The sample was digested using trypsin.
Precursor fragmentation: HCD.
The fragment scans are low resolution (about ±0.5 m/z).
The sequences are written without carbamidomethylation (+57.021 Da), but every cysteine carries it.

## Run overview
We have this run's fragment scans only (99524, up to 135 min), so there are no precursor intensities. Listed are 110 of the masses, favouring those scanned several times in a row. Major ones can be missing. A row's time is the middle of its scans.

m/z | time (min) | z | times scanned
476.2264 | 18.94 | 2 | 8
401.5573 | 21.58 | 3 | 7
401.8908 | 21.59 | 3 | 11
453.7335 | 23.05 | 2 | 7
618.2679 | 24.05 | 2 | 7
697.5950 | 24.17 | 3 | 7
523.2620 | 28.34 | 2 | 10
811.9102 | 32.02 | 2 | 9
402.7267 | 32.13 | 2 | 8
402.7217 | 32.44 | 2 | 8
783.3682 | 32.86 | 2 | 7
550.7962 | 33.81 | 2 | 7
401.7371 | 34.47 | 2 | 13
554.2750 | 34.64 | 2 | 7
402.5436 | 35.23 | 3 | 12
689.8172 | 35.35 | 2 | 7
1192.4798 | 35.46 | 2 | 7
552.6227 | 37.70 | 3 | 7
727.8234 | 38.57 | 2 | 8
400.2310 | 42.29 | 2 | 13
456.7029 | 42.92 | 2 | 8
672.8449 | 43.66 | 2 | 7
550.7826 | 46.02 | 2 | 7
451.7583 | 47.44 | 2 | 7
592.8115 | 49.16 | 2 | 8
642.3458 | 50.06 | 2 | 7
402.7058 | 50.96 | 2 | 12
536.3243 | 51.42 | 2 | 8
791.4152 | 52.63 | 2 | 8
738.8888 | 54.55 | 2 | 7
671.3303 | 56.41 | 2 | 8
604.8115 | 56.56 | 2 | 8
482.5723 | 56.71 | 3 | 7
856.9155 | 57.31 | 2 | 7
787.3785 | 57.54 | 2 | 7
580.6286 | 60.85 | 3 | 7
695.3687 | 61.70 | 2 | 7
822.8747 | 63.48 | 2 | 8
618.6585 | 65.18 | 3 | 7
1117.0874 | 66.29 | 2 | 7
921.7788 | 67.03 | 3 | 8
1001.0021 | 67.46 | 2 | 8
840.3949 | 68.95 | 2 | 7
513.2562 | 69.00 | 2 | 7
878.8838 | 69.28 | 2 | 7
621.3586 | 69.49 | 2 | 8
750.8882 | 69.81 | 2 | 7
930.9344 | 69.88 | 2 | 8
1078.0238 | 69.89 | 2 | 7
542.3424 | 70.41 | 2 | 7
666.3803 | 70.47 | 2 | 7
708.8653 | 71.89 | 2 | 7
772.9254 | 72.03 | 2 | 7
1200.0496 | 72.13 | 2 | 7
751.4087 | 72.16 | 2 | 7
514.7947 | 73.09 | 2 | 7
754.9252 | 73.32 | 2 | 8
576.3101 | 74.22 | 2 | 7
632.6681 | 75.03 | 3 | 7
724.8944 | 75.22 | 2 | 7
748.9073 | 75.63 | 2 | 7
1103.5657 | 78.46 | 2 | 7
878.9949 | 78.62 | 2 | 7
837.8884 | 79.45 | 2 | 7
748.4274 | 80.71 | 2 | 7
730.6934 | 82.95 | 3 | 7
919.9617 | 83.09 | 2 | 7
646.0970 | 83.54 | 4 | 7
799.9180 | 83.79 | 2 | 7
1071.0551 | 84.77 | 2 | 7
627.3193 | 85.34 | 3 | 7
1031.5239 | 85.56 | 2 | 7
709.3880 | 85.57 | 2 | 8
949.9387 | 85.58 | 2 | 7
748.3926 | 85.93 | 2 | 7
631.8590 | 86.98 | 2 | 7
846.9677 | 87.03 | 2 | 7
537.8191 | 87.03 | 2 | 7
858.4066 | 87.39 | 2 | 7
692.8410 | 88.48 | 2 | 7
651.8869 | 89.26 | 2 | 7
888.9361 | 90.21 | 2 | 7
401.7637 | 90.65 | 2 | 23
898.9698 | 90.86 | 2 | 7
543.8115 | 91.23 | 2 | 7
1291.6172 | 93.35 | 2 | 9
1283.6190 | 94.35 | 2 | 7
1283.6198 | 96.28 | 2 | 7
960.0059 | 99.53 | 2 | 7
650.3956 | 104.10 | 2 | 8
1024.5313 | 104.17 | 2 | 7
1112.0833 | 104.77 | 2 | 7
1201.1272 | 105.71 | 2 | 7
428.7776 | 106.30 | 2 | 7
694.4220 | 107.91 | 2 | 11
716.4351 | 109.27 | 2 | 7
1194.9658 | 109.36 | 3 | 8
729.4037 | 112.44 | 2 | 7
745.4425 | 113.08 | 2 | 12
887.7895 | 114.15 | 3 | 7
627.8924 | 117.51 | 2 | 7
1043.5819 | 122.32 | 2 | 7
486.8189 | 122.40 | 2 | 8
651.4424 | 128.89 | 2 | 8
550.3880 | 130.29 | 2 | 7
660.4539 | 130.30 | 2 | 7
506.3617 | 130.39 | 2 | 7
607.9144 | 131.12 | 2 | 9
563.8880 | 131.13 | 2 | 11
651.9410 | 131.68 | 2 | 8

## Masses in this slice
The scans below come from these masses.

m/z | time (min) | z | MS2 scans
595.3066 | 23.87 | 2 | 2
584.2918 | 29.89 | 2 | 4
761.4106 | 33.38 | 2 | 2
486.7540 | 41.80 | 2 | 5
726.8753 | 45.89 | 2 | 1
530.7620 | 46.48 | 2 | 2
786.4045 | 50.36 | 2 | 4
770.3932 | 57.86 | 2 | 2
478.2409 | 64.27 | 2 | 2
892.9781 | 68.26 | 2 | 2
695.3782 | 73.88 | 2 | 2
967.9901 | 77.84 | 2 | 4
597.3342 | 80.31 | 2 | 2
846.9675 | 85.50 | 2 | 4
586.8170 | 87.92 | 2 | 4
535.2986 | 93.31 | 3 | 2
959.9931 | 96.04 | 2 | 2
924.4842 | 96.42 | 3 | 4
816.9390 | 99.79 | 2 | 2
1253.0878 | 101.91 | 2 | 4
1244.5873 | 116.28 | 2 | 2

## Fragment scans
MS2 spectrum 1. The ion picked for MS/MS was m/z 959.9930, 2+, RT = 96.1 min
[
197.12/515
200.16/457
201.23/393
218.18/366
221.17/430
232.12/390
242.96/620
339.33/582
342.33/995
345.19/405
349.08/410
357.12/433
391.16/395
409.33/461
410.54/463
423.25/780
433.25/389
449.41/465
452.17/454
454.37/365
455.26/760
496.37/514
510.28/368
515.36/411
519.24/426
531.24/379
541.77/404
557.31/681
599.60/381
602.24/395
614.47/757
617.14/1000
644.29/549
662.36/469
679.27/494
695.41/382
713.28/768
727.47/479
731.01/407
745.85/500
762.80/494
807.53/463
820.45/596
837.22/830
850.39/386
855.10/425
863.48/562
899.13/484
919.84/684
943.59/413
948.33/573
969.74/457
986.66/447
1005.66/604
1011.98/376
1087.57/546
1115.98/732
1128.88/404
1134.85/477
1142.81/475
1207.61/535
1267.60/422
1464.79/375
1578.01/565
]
Fragment annotation: 342.33 b3, 455.26 b4, 1578.01 y15, 644.29 y6, 1207.61 y11, 197.12 b2-NH3, 200.16 y2-H2O, 1464.79 y14, 218.18 y2
Top candidate: VNQIGSLTESMDAIELAK
Match probability: 0.90

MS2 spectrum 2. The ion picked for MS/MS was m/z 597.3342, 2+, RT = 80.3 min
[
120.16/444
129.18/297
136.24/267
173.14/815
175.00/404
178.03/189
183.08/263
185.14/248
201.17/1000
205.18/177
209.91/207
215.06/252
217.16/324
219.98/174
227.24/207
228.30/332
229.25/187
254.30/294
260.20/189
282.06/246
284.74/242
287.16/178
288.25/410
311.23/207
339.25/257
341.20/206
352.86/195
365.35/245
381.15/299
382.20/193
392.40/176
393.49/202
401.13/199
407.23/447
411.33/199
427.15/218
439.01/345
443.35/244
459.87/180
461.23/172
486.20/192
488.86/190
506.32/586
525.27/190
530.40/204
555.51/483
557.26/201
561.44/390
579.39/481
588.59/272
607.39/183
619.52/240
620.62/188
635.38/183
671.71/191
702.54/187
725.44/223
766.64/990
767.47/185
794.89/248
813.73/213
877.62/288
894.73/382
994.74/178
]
Fragment annotation: 201.17 b2, 766.64 y6, 173.14 a2, 506.32 y4, 407.23 y3, 120.16 imm F, 894.73 y7, 129.18 y1-H2O, 588.59 precursor-H2O^2+, 183.08 b2-H2O, 619.52 y5, 557.26 b5-H2O, 411.33 b4-NH3, 260.20 y2, 767.47 y6 13C
Top candidate: EAVQFLVM(ox)IK
Match probability: 0.99

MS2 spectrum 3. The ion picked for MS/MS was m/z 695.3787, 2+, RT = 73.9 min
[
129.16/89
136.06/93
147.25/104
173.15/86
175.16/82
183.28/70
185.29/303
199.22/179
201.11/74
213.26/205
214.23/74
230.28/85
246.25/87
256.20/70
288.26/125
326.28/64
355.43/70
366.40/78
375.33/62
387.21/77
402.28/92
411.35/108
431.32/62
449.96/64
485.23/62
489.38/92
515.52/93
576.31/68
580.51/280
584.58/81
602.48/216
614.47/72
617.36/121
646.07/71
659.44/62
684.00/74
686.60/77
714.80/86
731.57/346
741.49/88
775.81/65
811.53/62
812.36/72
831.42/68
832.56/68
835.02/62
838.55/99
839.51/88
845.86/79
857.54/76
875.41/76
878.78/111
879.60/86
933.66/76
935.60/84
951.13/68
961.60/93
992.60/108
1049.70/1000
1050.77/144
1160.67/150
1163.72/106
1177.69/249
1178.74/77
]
Fragment annotation: 1049.70 y10, 731.57 y6, 185.29 a2, 580.51 y11-H2O^2+, 1177.69 y11, 602.48 y5, 213.26 b2, 1160.67 y11-NH3, 1050.77 y10 13C, 288.26 y2, 992.60 y9, 515.52 y4, 402.28 y3, 935.60 y8, 175.16 y1, 366.40 y6^2+, 1178.74 y11 13C, 686.60 precursor-H2O^2+, 857.54 b9-H2O, 875.41 b9, 646.07 y12^2+, 659.44 b7
Top candidate: VLQGGGFESLNLR
Match probability: 0.99

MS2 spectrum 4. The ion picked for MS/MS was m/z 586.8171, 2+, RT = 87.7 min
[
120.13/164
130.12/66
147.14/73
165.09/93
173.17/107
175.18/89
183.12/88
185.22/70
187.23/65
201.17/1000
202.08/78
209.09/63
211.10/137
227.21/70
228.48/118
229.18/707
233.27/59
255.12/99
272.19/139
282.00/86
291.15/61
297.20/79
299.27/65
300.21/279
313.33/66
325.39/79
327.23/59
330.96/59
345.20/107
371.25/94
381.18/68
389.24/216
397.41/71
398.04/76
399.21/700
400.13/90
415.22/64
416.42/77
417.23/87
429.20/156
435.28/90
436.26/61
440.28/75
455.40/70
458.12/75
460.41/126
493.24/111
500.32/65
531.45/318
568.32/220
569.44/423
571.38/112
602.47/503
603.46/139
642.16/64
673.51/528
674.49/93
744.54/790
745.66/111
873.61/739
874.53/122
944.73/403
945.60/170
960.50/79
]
Fragment annotation: 201.17 a2, 744.54 y8, 873.61 y9, 229.18 b2, 673.51 y7, 602.47 y6, 944.73 y10, 531.45 y5, 300.21 b3, 389.24 y3, 945.60 y10 13C, 429.20 b4, 603.46 y6 13C, 272.19 a3, 460.41 y4, 874.53 y9 13C, 571.38 b6, 745.66 y8 13C, 371.25 y3-H2O, 674.49 y7 13C, 175.18 y1, 500.32 b5
Top candidate: DLAEAAAAALTR
Match probability: 0.99

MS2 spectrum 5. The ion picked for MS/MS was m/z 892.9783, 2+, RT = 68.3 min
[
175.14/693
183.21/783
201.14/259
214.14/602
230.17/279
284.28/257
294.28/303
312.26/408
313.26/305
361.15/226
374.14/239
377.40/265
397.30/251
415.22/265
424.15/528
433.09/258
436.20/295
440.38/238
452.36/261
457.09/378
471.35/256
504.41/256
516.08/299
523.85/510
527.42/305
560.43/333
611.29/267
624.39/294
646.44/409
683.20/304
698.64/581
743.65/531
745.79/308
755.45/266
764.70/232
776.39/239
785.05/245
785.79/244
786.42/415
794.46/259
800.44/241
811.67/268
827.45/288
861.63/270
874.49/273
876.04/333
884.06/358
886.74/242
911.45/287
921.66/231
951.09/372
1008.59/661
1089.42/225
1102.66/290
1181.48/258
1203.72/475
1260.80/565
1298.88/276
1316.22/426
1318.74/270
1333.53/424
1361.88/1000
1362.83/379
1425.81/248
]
Fragment annotation: 1361.88 y14, 175.14 y1, 1008.59 b11-H2O, 214.14 b2, 1260.80 y13, 424.15 b4, 1203.72 y12, 786.42 y16^2+, 646.44 y6, 1362.83 y14 13C, 884.06 precursor-H2O^2+, 683.20 b7, 294.28 b3-NH3, 1102.66 y11, 471.35 y4-NH3
Top candidate: VNPITGTGNATLSADVVR
Match probability: 0.90

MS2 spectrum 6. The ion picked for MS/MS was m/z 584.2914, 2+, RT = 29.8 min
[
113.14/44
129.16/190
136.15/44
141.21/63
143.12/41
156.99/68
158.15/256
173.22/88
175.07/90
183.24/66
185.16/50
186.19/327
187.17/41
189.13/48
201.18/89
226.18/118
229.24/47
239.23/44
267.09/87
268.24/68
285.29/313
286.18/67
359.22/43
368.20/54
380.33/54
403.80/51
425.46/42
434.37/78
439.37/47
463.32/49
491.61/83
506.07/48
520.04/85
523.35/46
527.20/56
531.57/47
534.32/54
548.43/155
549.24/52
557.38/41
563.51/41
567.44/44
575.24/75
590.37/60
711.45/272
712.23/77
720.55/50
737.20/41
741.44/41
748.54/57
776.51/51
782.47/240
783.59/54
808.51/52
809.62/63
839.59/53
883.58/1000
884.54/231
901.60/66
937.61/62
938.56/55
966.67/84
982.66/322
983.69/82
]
Fragment annotation: 883.58 y8, 186.19 b2, 982.66 y9, 285.29 b3, 711.45 y6, 158.15 a2 or y1-NH3, 782.47 y7, 884.54 y8 13C, 548.43 y5, 175.07 y1, 983.69 y9 13C, 434.37 y4, 783.59 y7 13C, 549.24 y5 13C, 439.37 b5-H2O, 136.15 imm Y
Top candidate: NAVTAYNTTGR
Match probability: 0.99

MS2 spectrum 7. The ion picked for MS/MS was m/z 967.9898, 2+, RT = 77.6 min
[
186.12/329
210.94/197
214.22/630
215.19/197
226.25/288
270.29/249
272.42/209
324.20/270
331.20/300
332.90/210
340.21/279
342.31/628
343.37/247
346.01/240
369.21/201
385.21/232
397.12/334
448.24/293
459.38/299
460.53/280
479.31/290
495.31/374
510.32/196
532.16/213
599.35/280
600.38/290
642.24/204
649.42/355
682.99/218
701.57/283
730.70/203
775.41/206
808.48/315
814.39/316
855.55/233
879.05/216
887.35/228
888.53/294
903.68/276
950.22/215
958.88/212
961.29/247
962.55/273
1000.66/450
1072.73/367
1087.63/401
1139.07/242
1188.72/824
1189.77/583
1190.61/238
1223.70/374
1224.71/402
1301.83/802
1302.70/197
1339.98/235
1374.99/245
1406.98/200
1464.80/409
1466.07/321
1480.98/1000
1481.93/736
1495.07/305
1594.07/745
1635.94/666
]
Against scan 1, the neutral mass is about 15.99 Da heavier. The peaks in common include scan 1's b3. Shifted by that mass: that scan's y11 to 1223.70, y14 to 1480.98, y15 to 1594.07.
Fragment annotation: 1480.98 y14, 1594.07 y15, 1481.93 y14 13C, 214.22 b2, 342.31 b3, 1223.70 y11, 495.31 b5-NH3, 186.12 a2, 331.20 y3, 888.53 y8-H2O, 599.35 b6, 324.20 b3-H2O, 958.88 precursor-H2O^2+
Top candidate: VNQIGSLTESM(ox)DAIELAK
Match probability: 0.90

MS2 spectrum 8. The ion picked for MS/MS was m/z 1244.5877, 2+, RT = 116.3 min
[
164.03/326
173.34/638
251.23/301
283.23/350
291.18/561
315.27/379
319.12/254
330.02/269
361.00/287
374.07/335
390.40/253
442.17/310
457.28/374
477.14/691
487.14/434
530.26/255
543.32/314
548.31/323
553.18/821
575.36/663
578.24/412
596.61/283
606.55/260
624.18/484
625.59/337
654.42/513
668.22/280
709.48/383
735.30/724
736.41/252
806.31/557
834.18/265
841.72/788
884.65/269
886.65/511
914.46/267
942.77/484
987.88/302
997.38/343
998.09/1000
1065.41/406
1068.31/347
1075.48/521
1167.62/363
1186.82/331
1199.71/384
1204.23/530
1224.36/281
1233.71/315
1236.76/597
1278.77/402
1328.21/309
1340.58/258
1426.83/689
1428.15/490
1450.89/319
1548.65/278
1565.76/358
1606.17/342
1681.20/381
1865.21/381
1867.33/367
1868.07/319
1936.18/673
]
Fragment annotation: 553.18 b5, 841.72 y9, 1936.18 y19, 624.18 b6, 1865.21 y18, 315.27 y3, 1186.82 y12, 1548.65 b14, 606.55 b6-H2O
Top candidate: YGFNAATGEYVEDMVAAGIVDPAK
Match probability: 0.90

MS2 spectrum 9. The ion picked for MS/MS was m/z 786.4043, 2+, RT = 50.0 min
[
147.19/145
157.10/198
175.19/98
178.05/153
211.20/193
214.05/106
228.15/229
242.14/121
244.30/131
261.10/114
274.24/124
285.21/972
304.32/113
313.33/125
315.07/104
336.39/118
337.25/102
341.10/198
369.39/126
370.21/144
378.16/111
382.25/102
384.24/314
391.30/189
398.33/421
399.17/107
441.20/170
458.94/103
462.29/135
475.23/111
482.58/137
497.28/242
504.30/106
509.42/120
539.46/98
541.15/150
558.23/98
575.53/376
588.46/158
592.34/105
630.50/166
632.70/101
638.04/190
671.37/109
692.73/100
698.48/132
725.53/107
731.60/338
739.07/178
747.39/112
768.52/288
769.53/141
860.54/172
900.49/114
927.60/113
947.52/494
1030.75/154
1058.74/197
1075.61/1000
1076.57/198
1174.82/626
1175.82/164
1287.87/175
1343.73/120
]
Fragment annotation: 1075.61 y10, 285.21 b3, 1174.82 y11, 947.52 y9, 398.33 b4, 575.53 y5, 731.60 y7, 497.28 b5, 157.10 b2, 1076.57 y10 13C, 1287.87 y12, 860.54 y8, 1175.82 y11 13C, 370.21 a4, 304.32 y2, 399.17 b4 13C, 504.30 y4, 175.19 y1
Top candidate: GVQIVQSEGVAAEER
Match probability: 0.99

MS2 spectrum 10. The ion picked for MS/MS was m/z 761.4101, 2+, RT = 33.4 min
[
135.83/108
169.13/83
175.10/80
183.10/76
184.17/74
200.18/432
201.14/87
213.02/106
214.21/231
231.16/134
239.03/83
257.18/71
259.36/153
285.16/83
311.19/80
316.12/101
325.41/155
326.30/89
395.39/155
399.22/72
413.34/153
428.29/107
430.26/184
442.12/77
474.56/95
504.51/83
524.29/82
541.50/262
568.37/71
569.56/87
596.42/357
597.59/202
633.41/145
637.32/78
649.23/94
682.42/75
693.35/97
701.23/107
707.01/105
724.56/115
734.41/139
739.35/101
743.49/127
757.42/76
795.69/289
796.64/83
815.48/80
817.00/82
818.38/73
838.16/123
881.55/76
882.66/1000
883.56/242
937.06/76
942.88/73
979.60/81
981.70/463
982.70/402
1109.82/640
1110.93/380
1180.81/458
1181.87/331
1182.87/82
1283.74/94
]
Fragment annotation: 882.66 y9, 1109.82 y11, 981.70 y10, 1180.81 y12, 1110.93 y11 13C, 596.42 y6, 1181.87 y12 13C, 795.69 y8, 541.50 b6, 883.56 y9 13C, 214.21 b3, 395.39 b5-H2O, 325.41 b4-NH3, 413.34 b5, 724.56 y7, 428.29 y4, 796.64 y8 13C, 442.12 y9^2+, 257.18 y2-NH3
Top candidate: AAAQAQVSAQPAGPVR
Match probability: 0.99

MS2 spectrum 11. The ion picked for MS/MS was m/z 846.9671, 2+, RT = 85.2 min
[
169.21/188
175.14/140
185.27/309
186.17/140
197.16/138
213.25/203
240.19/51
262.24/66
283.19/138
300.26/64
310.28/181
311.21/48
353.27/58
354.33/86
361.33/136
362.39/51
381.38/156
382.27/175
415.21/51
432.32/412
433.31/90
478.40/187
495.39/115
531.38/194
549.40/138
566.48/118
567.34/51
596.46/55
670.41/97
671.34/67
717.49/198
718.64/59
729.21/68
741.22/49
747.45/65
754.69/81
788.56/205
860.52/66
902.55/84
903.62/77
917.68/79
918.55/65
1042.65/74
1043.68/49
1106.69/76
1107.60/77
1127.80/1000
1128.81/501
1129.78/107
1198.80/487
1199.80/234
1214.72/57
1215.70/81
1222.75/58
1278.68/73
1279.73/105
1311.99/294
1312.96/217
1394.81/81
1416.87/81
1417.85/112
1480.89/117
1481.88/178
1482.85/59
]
Fragment annotation: 1127.80 y10, 1128.81 y10 13C, 1198.80 y11, 1311.99 y12, 1199.80 y11 13C, 1312.96 y12 13C, 169.21 b2-NH3, 478.40 b5-NH3, 382.27 b4, 175.14 y1, 549.40 b6-NH3, 283.19 b3, 566.48 b6, 495.39 b5, 354.33 a4, 754.69 y14^2+, 917.68 y8, 262.24 y2, 860.52 y7, 747.45 y6, 567.34 b6 13C
Top candidate: ANPVLAPLGLEVQESR
Match probability: 0.99

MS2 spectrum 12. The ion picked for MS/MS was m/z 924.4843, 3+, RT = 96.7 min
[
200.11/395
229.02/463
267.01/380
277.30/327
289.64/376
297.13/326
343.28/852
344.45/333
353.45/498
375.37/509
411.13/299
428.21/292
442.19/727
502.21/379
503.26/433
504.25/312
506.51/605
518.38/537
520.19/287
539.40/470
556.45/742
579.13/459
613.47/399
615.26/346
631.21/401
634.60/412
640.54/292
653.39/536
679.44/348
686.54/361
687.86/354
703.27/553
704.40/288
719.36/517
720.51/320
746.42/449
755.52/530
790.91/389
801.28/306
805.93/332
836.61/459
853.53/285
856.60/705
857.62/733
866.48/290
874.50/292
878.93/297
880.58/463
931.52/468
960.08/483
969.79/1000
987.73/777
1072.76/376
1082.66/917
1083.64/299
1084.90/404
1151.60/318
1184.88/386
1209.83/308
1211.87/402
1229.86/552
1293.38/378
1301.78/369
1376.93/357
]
Fragment annotation: 969.79 y9, 1082.66 y10, 343.28 y3, 556.45 y5, 856.60 y8, 1229.86 y22^2+, 755.52 y7, 931.52 b9, 1211.87 y11, 411.13 b4, 1083.64 y10 13C
Top candidate: GQKPGEGYNIQQM(ox)LEILTAQNVPVK
Match probability: 0.99

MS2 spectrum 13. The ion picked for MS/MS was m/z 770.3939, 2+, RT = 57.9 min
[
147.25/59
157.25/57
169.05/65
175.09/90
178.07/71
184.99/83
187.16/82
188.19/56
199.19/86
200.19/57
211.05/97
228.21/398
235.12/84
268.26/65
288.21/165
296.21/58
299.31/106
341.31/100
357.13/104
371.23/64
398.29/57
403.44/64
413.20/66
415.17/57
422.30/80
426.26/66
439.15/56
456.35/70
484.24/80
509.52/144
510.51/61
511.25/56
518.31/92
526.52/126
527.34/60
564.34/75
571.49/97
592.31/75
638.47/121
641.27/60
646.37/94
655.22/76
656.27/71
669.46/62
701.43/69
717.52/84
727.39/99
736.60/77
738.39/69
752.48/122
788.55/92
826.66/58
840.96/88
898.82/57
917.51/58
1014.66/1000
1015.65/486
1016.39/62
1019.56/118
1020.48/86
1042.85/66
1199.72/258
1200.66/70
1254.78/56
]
Fragment annotation: 1014.66 y9, 1015.65 y9 13C, 228.21 b2, 1199.72 y11, 288.21 y2, 509.52 b5-NH3, 526.52 b5, 752.48 b7, 341.31 b3, 211.05 b2-NH3, 646.37 y5, 788.55 y7, 518.31 y4, 175.09 y1, 717.52 y6, 1200.66 y11 13C, 403.44 y3, 510.51 b5-NH3 13C, 527.34 b5 13C, 917.51 y8, 157.25 y1-H2O, 398.29 b4
Top candidate: LNLGQPEAAQDDIR
Match probability: 0.99

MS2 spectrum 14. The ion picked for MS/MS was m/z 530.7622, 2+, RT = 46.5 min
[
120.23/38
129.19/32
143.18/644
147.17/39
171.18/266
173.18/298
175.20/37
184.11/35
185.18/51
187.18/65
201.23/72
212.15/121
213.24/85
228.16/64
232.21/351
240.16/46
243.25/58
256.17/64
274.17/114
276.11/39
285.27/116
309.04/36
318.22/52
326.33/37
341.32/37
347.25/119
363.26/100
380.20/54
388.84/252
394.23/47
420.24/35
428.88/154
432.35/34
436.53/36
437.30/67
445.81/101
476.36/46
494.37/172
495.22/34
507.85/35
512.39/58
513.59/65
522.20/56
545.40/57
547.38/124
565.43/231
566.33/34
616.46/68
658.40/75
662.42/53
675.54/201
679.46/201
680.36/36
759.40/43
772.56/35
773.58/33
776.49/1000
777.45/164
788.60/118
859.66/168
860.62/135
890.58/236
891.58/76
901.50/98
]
Fragment annotation: 776.49 y7, 143.18 a2, 232.21 y2, 171.18 b2, 388.84 y7^2+, 890.58 y8, 565.43 y5, 679.46 y6, 494.37 y4, 777.45 y7 13C, 547.38 y5-H2O, 347.25 y3, 285.27 b3, 445.81 y8^2+, 891.58 y8 13C, 662.42 y6-NH3, 476.36 y4-H2O, 759.40 y7-NH3, 120.23 imm F, 175.20 y1, 680.36 y6 13C, 495.22 y4 13C, 566.33 y5 13C
Top candidate: GINPNAFDGR
Match probability: 0.99

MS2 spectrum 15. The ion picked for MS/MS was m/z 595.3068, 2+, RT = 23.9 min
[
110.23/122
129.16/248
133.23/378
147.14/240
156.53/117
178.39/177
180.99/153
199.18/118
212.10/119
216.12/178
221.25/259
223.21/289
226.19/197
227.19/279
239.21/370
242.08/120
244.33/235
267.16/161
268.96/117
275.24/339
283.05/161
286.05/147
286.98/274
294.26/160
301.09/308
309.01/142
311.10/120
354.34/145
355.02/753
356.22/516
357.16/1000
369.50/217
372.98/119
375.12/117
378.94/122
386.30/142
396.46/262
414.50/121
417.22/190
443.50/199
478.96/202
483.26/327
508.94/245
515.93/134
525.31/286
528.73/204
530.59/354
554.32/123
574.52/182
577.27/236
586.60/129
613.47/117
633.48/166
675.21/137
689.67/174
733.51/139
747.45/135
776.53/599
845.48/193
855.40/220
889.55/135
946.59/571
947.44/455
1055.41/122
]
Fragment annotation: 776.53 y7, 946.59 y9, 275.24 y2, 483.26 b5-H2O, 301.09 b3, 227.19 b2-NH3, 129.16 y1-H2O, 147.14 y1, 226.19 b2-H2O, 574.52 y5, 216.12 a2, 386.30 a4, 889.55 y8, 586.60 precursor-H2O^2+
Top candidate: DQGLSDAEVKK
Match probability: 0.99

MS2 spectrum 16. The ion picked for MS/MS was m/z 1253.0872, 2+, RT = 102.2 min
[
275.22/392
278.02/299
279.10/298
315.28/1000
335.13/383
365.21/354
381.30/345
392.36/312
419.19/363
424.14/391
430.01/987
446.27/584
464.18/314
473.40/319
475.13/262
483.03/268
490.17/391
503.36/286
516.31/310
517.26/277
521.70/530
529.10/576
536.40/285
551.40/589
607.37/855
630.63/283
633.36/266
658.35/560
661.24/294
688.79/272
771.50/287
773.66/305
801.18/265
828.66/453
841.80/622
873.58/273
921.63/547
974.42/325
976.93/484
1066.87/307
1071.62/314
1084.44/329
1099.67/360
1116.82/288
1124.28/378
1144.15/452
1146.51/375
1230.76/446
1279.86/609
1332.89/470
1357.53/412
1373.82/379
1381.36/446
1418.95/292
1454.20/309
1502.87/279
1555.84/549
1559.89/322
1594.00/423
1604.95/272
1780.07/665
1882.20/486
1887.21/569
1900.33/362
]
Fragment annotation: 315.28 y3, 607.37 b6-NH3, 1780.07 y17, 841.80 y9, 976.93 y19^2+, 1594.00 y15, 536.40 b5-NH3
Top candidate: YGFNAATGEYVEDM(ox)VAAGIVDPAK at M+1
Match probability: 0.75
Not ruled out: another sequence or form (prob. 0.25)

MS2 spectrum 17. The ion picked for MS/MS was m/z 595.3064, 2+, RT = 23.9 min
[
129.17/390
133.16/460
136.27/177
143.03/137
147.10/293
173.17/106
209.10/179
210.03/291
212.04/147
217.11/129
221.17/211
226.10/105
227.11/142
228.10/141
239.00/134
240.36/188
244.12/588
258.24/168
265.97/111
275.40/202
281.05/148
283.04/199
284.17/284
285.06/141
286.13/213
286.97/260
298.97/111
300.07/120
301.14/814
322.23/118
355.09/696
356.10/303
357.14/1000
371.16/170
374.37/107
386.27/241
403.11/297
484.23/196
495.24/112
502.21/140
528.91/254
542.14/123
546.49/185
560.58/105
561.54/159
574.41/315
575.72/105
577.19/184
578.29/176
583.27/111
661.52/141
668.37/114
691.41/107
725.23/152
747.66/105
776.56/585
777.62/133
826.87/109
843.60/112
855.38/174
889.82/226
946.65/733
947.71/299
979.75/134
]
Same precursor as scan 15 and at about the same time. Recurring here: scan 15's b3, y1, y2, y5, y7 and y9.
Fragment annotation: 301.14 b3, 946.65 y9, 244.12 b2, 776.56 y7, 129.17 y1-H2O, 574.41 y5, 947.71 y9 13C, 147.10 y1, 284.17 b3-NH3, 386.27 a4, 275.40 y2, 283.04 b3-H2O, 484.23 b5-NH3, 258.24 y2-NH3, 227.11 b2-NH3, 777.62 y7 13C, 374.37 y3, 226.10 b2-H2O
Top candidate: DQGLSDAEVKK
Match probability: 0.99

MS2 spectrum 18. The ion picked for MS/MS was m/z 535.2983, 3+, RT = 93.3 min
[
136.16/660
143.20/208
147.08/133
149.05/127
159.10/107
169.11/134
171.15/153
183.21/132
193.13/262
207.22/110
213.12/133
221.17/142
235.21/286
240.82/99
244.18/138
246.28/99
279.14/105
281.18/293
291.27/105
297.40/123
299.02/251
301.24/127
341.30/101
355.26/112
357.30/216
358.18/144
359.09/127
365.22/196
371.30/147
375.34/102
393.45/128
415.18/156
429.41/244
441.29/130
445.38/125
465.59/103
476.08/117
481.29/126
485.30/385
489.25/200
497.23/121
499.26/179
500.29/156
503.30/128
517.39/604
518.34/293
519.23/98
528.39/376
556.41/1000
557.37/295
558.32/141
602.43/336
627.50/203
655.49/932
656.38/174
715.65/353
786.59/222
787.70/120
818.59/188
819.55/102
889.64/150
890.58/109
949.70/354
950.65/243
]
Fragment annotation: 556.41 b5, 655.49 b6, 136.16 imm Y, 485.30 b4, 528.39 a5, 949.70 y8, 715.65 y6, 602.43 y5, 557.37 b5 13C, 950.65 y8 13C, 786.59 y7, 357.30 y3-H2O, 627.50 a6, 489.25 y4, 818.59 b7, 656.38 b6 13C, 889.64 b8, 371.30 b3, 147.08 y1, 445.38 b8^2+, 787.70 y7 13C, 890.58 b8 13C, 819.55 b7 13C, 375.34 y3, 246.28 y2
Top candidate: RVDNAVYALINEVK
Match probability: 0.99

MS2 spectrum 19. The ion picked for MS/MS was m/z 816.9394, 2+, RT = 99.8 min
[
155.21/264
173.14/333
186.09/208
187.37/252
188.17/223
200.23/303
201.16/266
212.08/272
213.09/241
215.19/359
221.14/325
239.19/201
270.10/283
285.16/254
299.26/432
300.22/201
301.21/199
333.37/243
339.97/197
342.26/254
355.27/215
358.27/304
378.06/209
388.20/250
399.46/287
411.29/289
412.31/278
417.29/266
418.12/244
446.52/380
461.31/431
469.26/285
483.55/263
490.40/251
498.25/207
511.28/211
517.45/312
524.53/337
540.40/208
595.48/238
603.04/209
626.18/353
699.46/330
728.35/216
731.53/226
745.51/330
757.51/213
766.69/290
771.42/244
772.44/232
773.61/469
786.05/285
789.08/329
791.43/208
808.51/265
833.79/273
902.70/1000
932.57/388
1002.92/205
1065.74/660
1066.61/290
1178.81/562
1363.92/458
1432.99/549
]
Fragment annotation: 902.70 y9, 1065.74 y10, 1178.81 y11, 1363.92 y13, 446.52 y4, 517.45 y5, 1066.61 y10 13C, 333.37 y3, 731.53 y7 or b7
Top candidate: GVLGQLYGNVDALTGR
Match probability: 0.99

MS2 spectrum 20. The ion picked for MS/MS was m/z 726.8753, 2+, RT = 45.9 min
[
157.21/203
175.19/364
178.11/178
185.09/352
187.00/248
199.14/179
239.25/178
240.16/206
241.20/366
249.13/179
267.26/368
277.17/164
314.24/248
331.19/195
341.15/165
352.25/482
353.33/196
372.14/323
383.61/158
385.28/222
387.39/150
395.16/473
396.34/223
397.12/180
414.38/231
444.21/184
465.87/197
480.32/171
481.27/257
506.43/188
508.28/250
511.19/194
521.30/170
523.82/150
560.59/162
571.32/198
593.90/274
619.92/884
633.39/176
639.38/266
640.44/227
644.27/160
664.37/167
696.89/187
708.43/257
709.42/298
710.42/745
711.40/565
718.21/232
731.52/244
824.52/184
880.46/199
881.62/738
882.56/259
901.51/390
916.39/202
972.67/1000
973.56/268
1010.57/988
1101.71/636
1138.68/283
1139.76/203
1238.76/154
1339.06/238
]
Fragment annotation: 972.67 y9, 619.92 y11^2+, 1101.71 y10, 352.25 b3, 901.51 y8, 175.19 y1, 973.56 y9 13C, 481.27 b4, 731.52 y6, 718.21 precursor-H2O^2+, 157.21 y1-H2O, 1238.76 y11
Top candidate: TLHEAGIDVVQDR
Match probability: 0.99

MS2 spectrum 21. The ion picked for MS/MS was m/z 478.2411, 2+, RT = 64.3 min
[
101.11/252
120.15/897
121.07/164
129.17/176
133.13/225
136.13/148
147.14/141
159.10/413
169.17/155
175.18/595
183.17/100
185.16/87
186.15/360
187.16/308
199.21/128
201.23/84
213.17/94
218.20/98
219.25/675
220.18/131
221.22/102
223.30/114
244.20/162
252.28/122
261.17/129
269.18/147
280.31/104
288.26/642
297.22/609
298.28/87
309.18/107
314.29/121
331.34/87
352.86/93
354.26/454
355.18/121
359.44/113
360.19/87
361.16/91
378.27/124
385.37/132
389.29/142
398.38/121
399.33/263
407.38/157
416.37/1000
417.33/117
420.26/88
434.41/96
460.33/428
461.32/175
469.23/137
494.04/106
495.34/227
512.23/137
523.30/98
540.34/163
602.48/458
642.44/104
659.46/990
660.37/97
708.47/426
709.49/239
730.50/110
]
Fragment annotation: 416.37 y3, 659.46 y5, 288.26 y2, 297.22 b3, 175.18 y1, 602.48 y4, 354.26 b4, 159.10 imm W, 399.33 y3-NH3, 540.34 b5, 169.17 b2, 269.18 a3, 398.38 y3-H2O, 355.18 b4 13C, 417.33 y3 13C, 642.44 y5-NH3, 523.30 b5-NH3, 660.37 y5 13C
Top candidate: (pyro)-QGQGWQLR
Match probability: 0.99

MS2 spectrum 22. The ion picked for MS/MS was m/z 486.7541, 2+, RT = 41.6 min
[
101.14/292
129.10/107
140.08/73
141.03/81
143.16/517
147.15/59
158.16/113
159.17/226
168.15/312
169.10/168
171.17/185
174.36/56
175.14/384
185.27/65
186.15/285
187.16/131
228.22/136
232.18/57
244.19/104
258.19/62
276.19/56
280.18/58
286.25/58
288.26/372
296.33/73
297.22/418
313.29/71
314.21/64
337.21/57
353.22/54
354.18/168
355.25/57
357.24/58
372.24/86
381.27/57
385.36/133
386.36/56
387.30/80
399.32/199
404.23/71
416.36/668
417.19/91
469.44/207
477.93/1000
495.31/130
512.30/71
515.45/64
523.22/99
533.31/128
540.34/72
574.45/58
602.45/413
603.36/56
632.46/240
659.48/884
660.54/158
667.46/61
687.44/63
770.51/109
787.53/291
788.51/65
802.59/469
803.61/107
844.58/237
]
Relative to scan 21, this peptide measures about 17.03 Da heavier. Recurring here: that scan's y1, y2, y3, y4 and y5. Shifted by that mass: scan 21's b2 to 186.15, b3 to 314.21.
Fragment annotation: 477.93 precursor-H2O^2+, 659.48 y5, 416.36 y3, 297.22 b3-NH3, 602.45 y4, 175.14 y1, 288.26 y2, 168.15 b2-H2O, 101.14 a1, 787.53 y6, 186.15 b2, 844.58 y7, 159.17 imm W, 399.32 y3-NH3, 354.18 b4-NH3, 660.54 y5 13C, 158.16 a2 or y1-NH3, 770.51 y6-NH3 or a7, 417.19 y3 13C, 296.33 b3-H2O, 540.34 b5-NH3, 788.51 y6 13C, 314.21 b3, 667.46 b6-H2O, 286.25 a3, 355.25 b4-NH3 13C, 603.36 y4 13C, 353.22 b4-H2O
Top candidate: QGQGWQLR
Match probability: 0.99

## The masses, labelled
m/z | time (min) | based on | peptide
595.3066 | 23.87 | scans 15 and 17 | DQGLSDAEVKK
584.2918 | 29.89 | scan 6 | NAVTAYNTTGR
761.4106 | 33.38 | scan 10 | AAAQAQVSAQPAGPVR
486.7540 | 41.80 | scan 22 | QGQGWQLR
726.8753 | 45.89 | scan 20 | TLHEAGIDVVQDR
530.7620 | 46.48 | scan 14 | GINPNAFDGR
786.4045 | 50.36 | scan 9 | GVQIVQSEGVAAEER
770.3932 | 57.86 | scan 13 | LNLGQPEAAQDDIR
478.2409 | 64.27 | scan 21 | (pyro)-QGQGWQLR
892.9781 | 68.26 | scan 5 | VNPITGTGNATLSADVVR
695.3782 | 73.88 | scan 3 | VLQGGGFESLNLR
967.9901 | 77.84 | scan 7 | VNQIGSLTESM(ox)DAIELAK
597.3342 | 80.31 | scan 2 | EAVQFLVM(ox)IK
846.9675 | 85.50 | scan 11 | ANPVLAPLGLEVQESR
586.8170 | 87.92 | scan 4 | DLAEAAAAALTR
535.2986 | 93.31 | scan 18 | RVDNAVYALINEVK
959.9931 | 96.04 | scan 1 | VNQIGSLTESMDAIELAK
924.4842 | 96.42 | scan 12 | GQKPGEGYNIQQM(ox)LEILTAQNVPVK
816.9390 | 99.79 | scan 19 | GVLGQLYGNVDALTGR
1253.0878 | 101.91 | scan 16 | YGFNAATGEYVEDM(ox)VAAGIVDPAK at M+1 (uncertain)
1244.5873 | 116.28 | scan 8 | YGFNAATGEYVEDMVAAGIVDPAK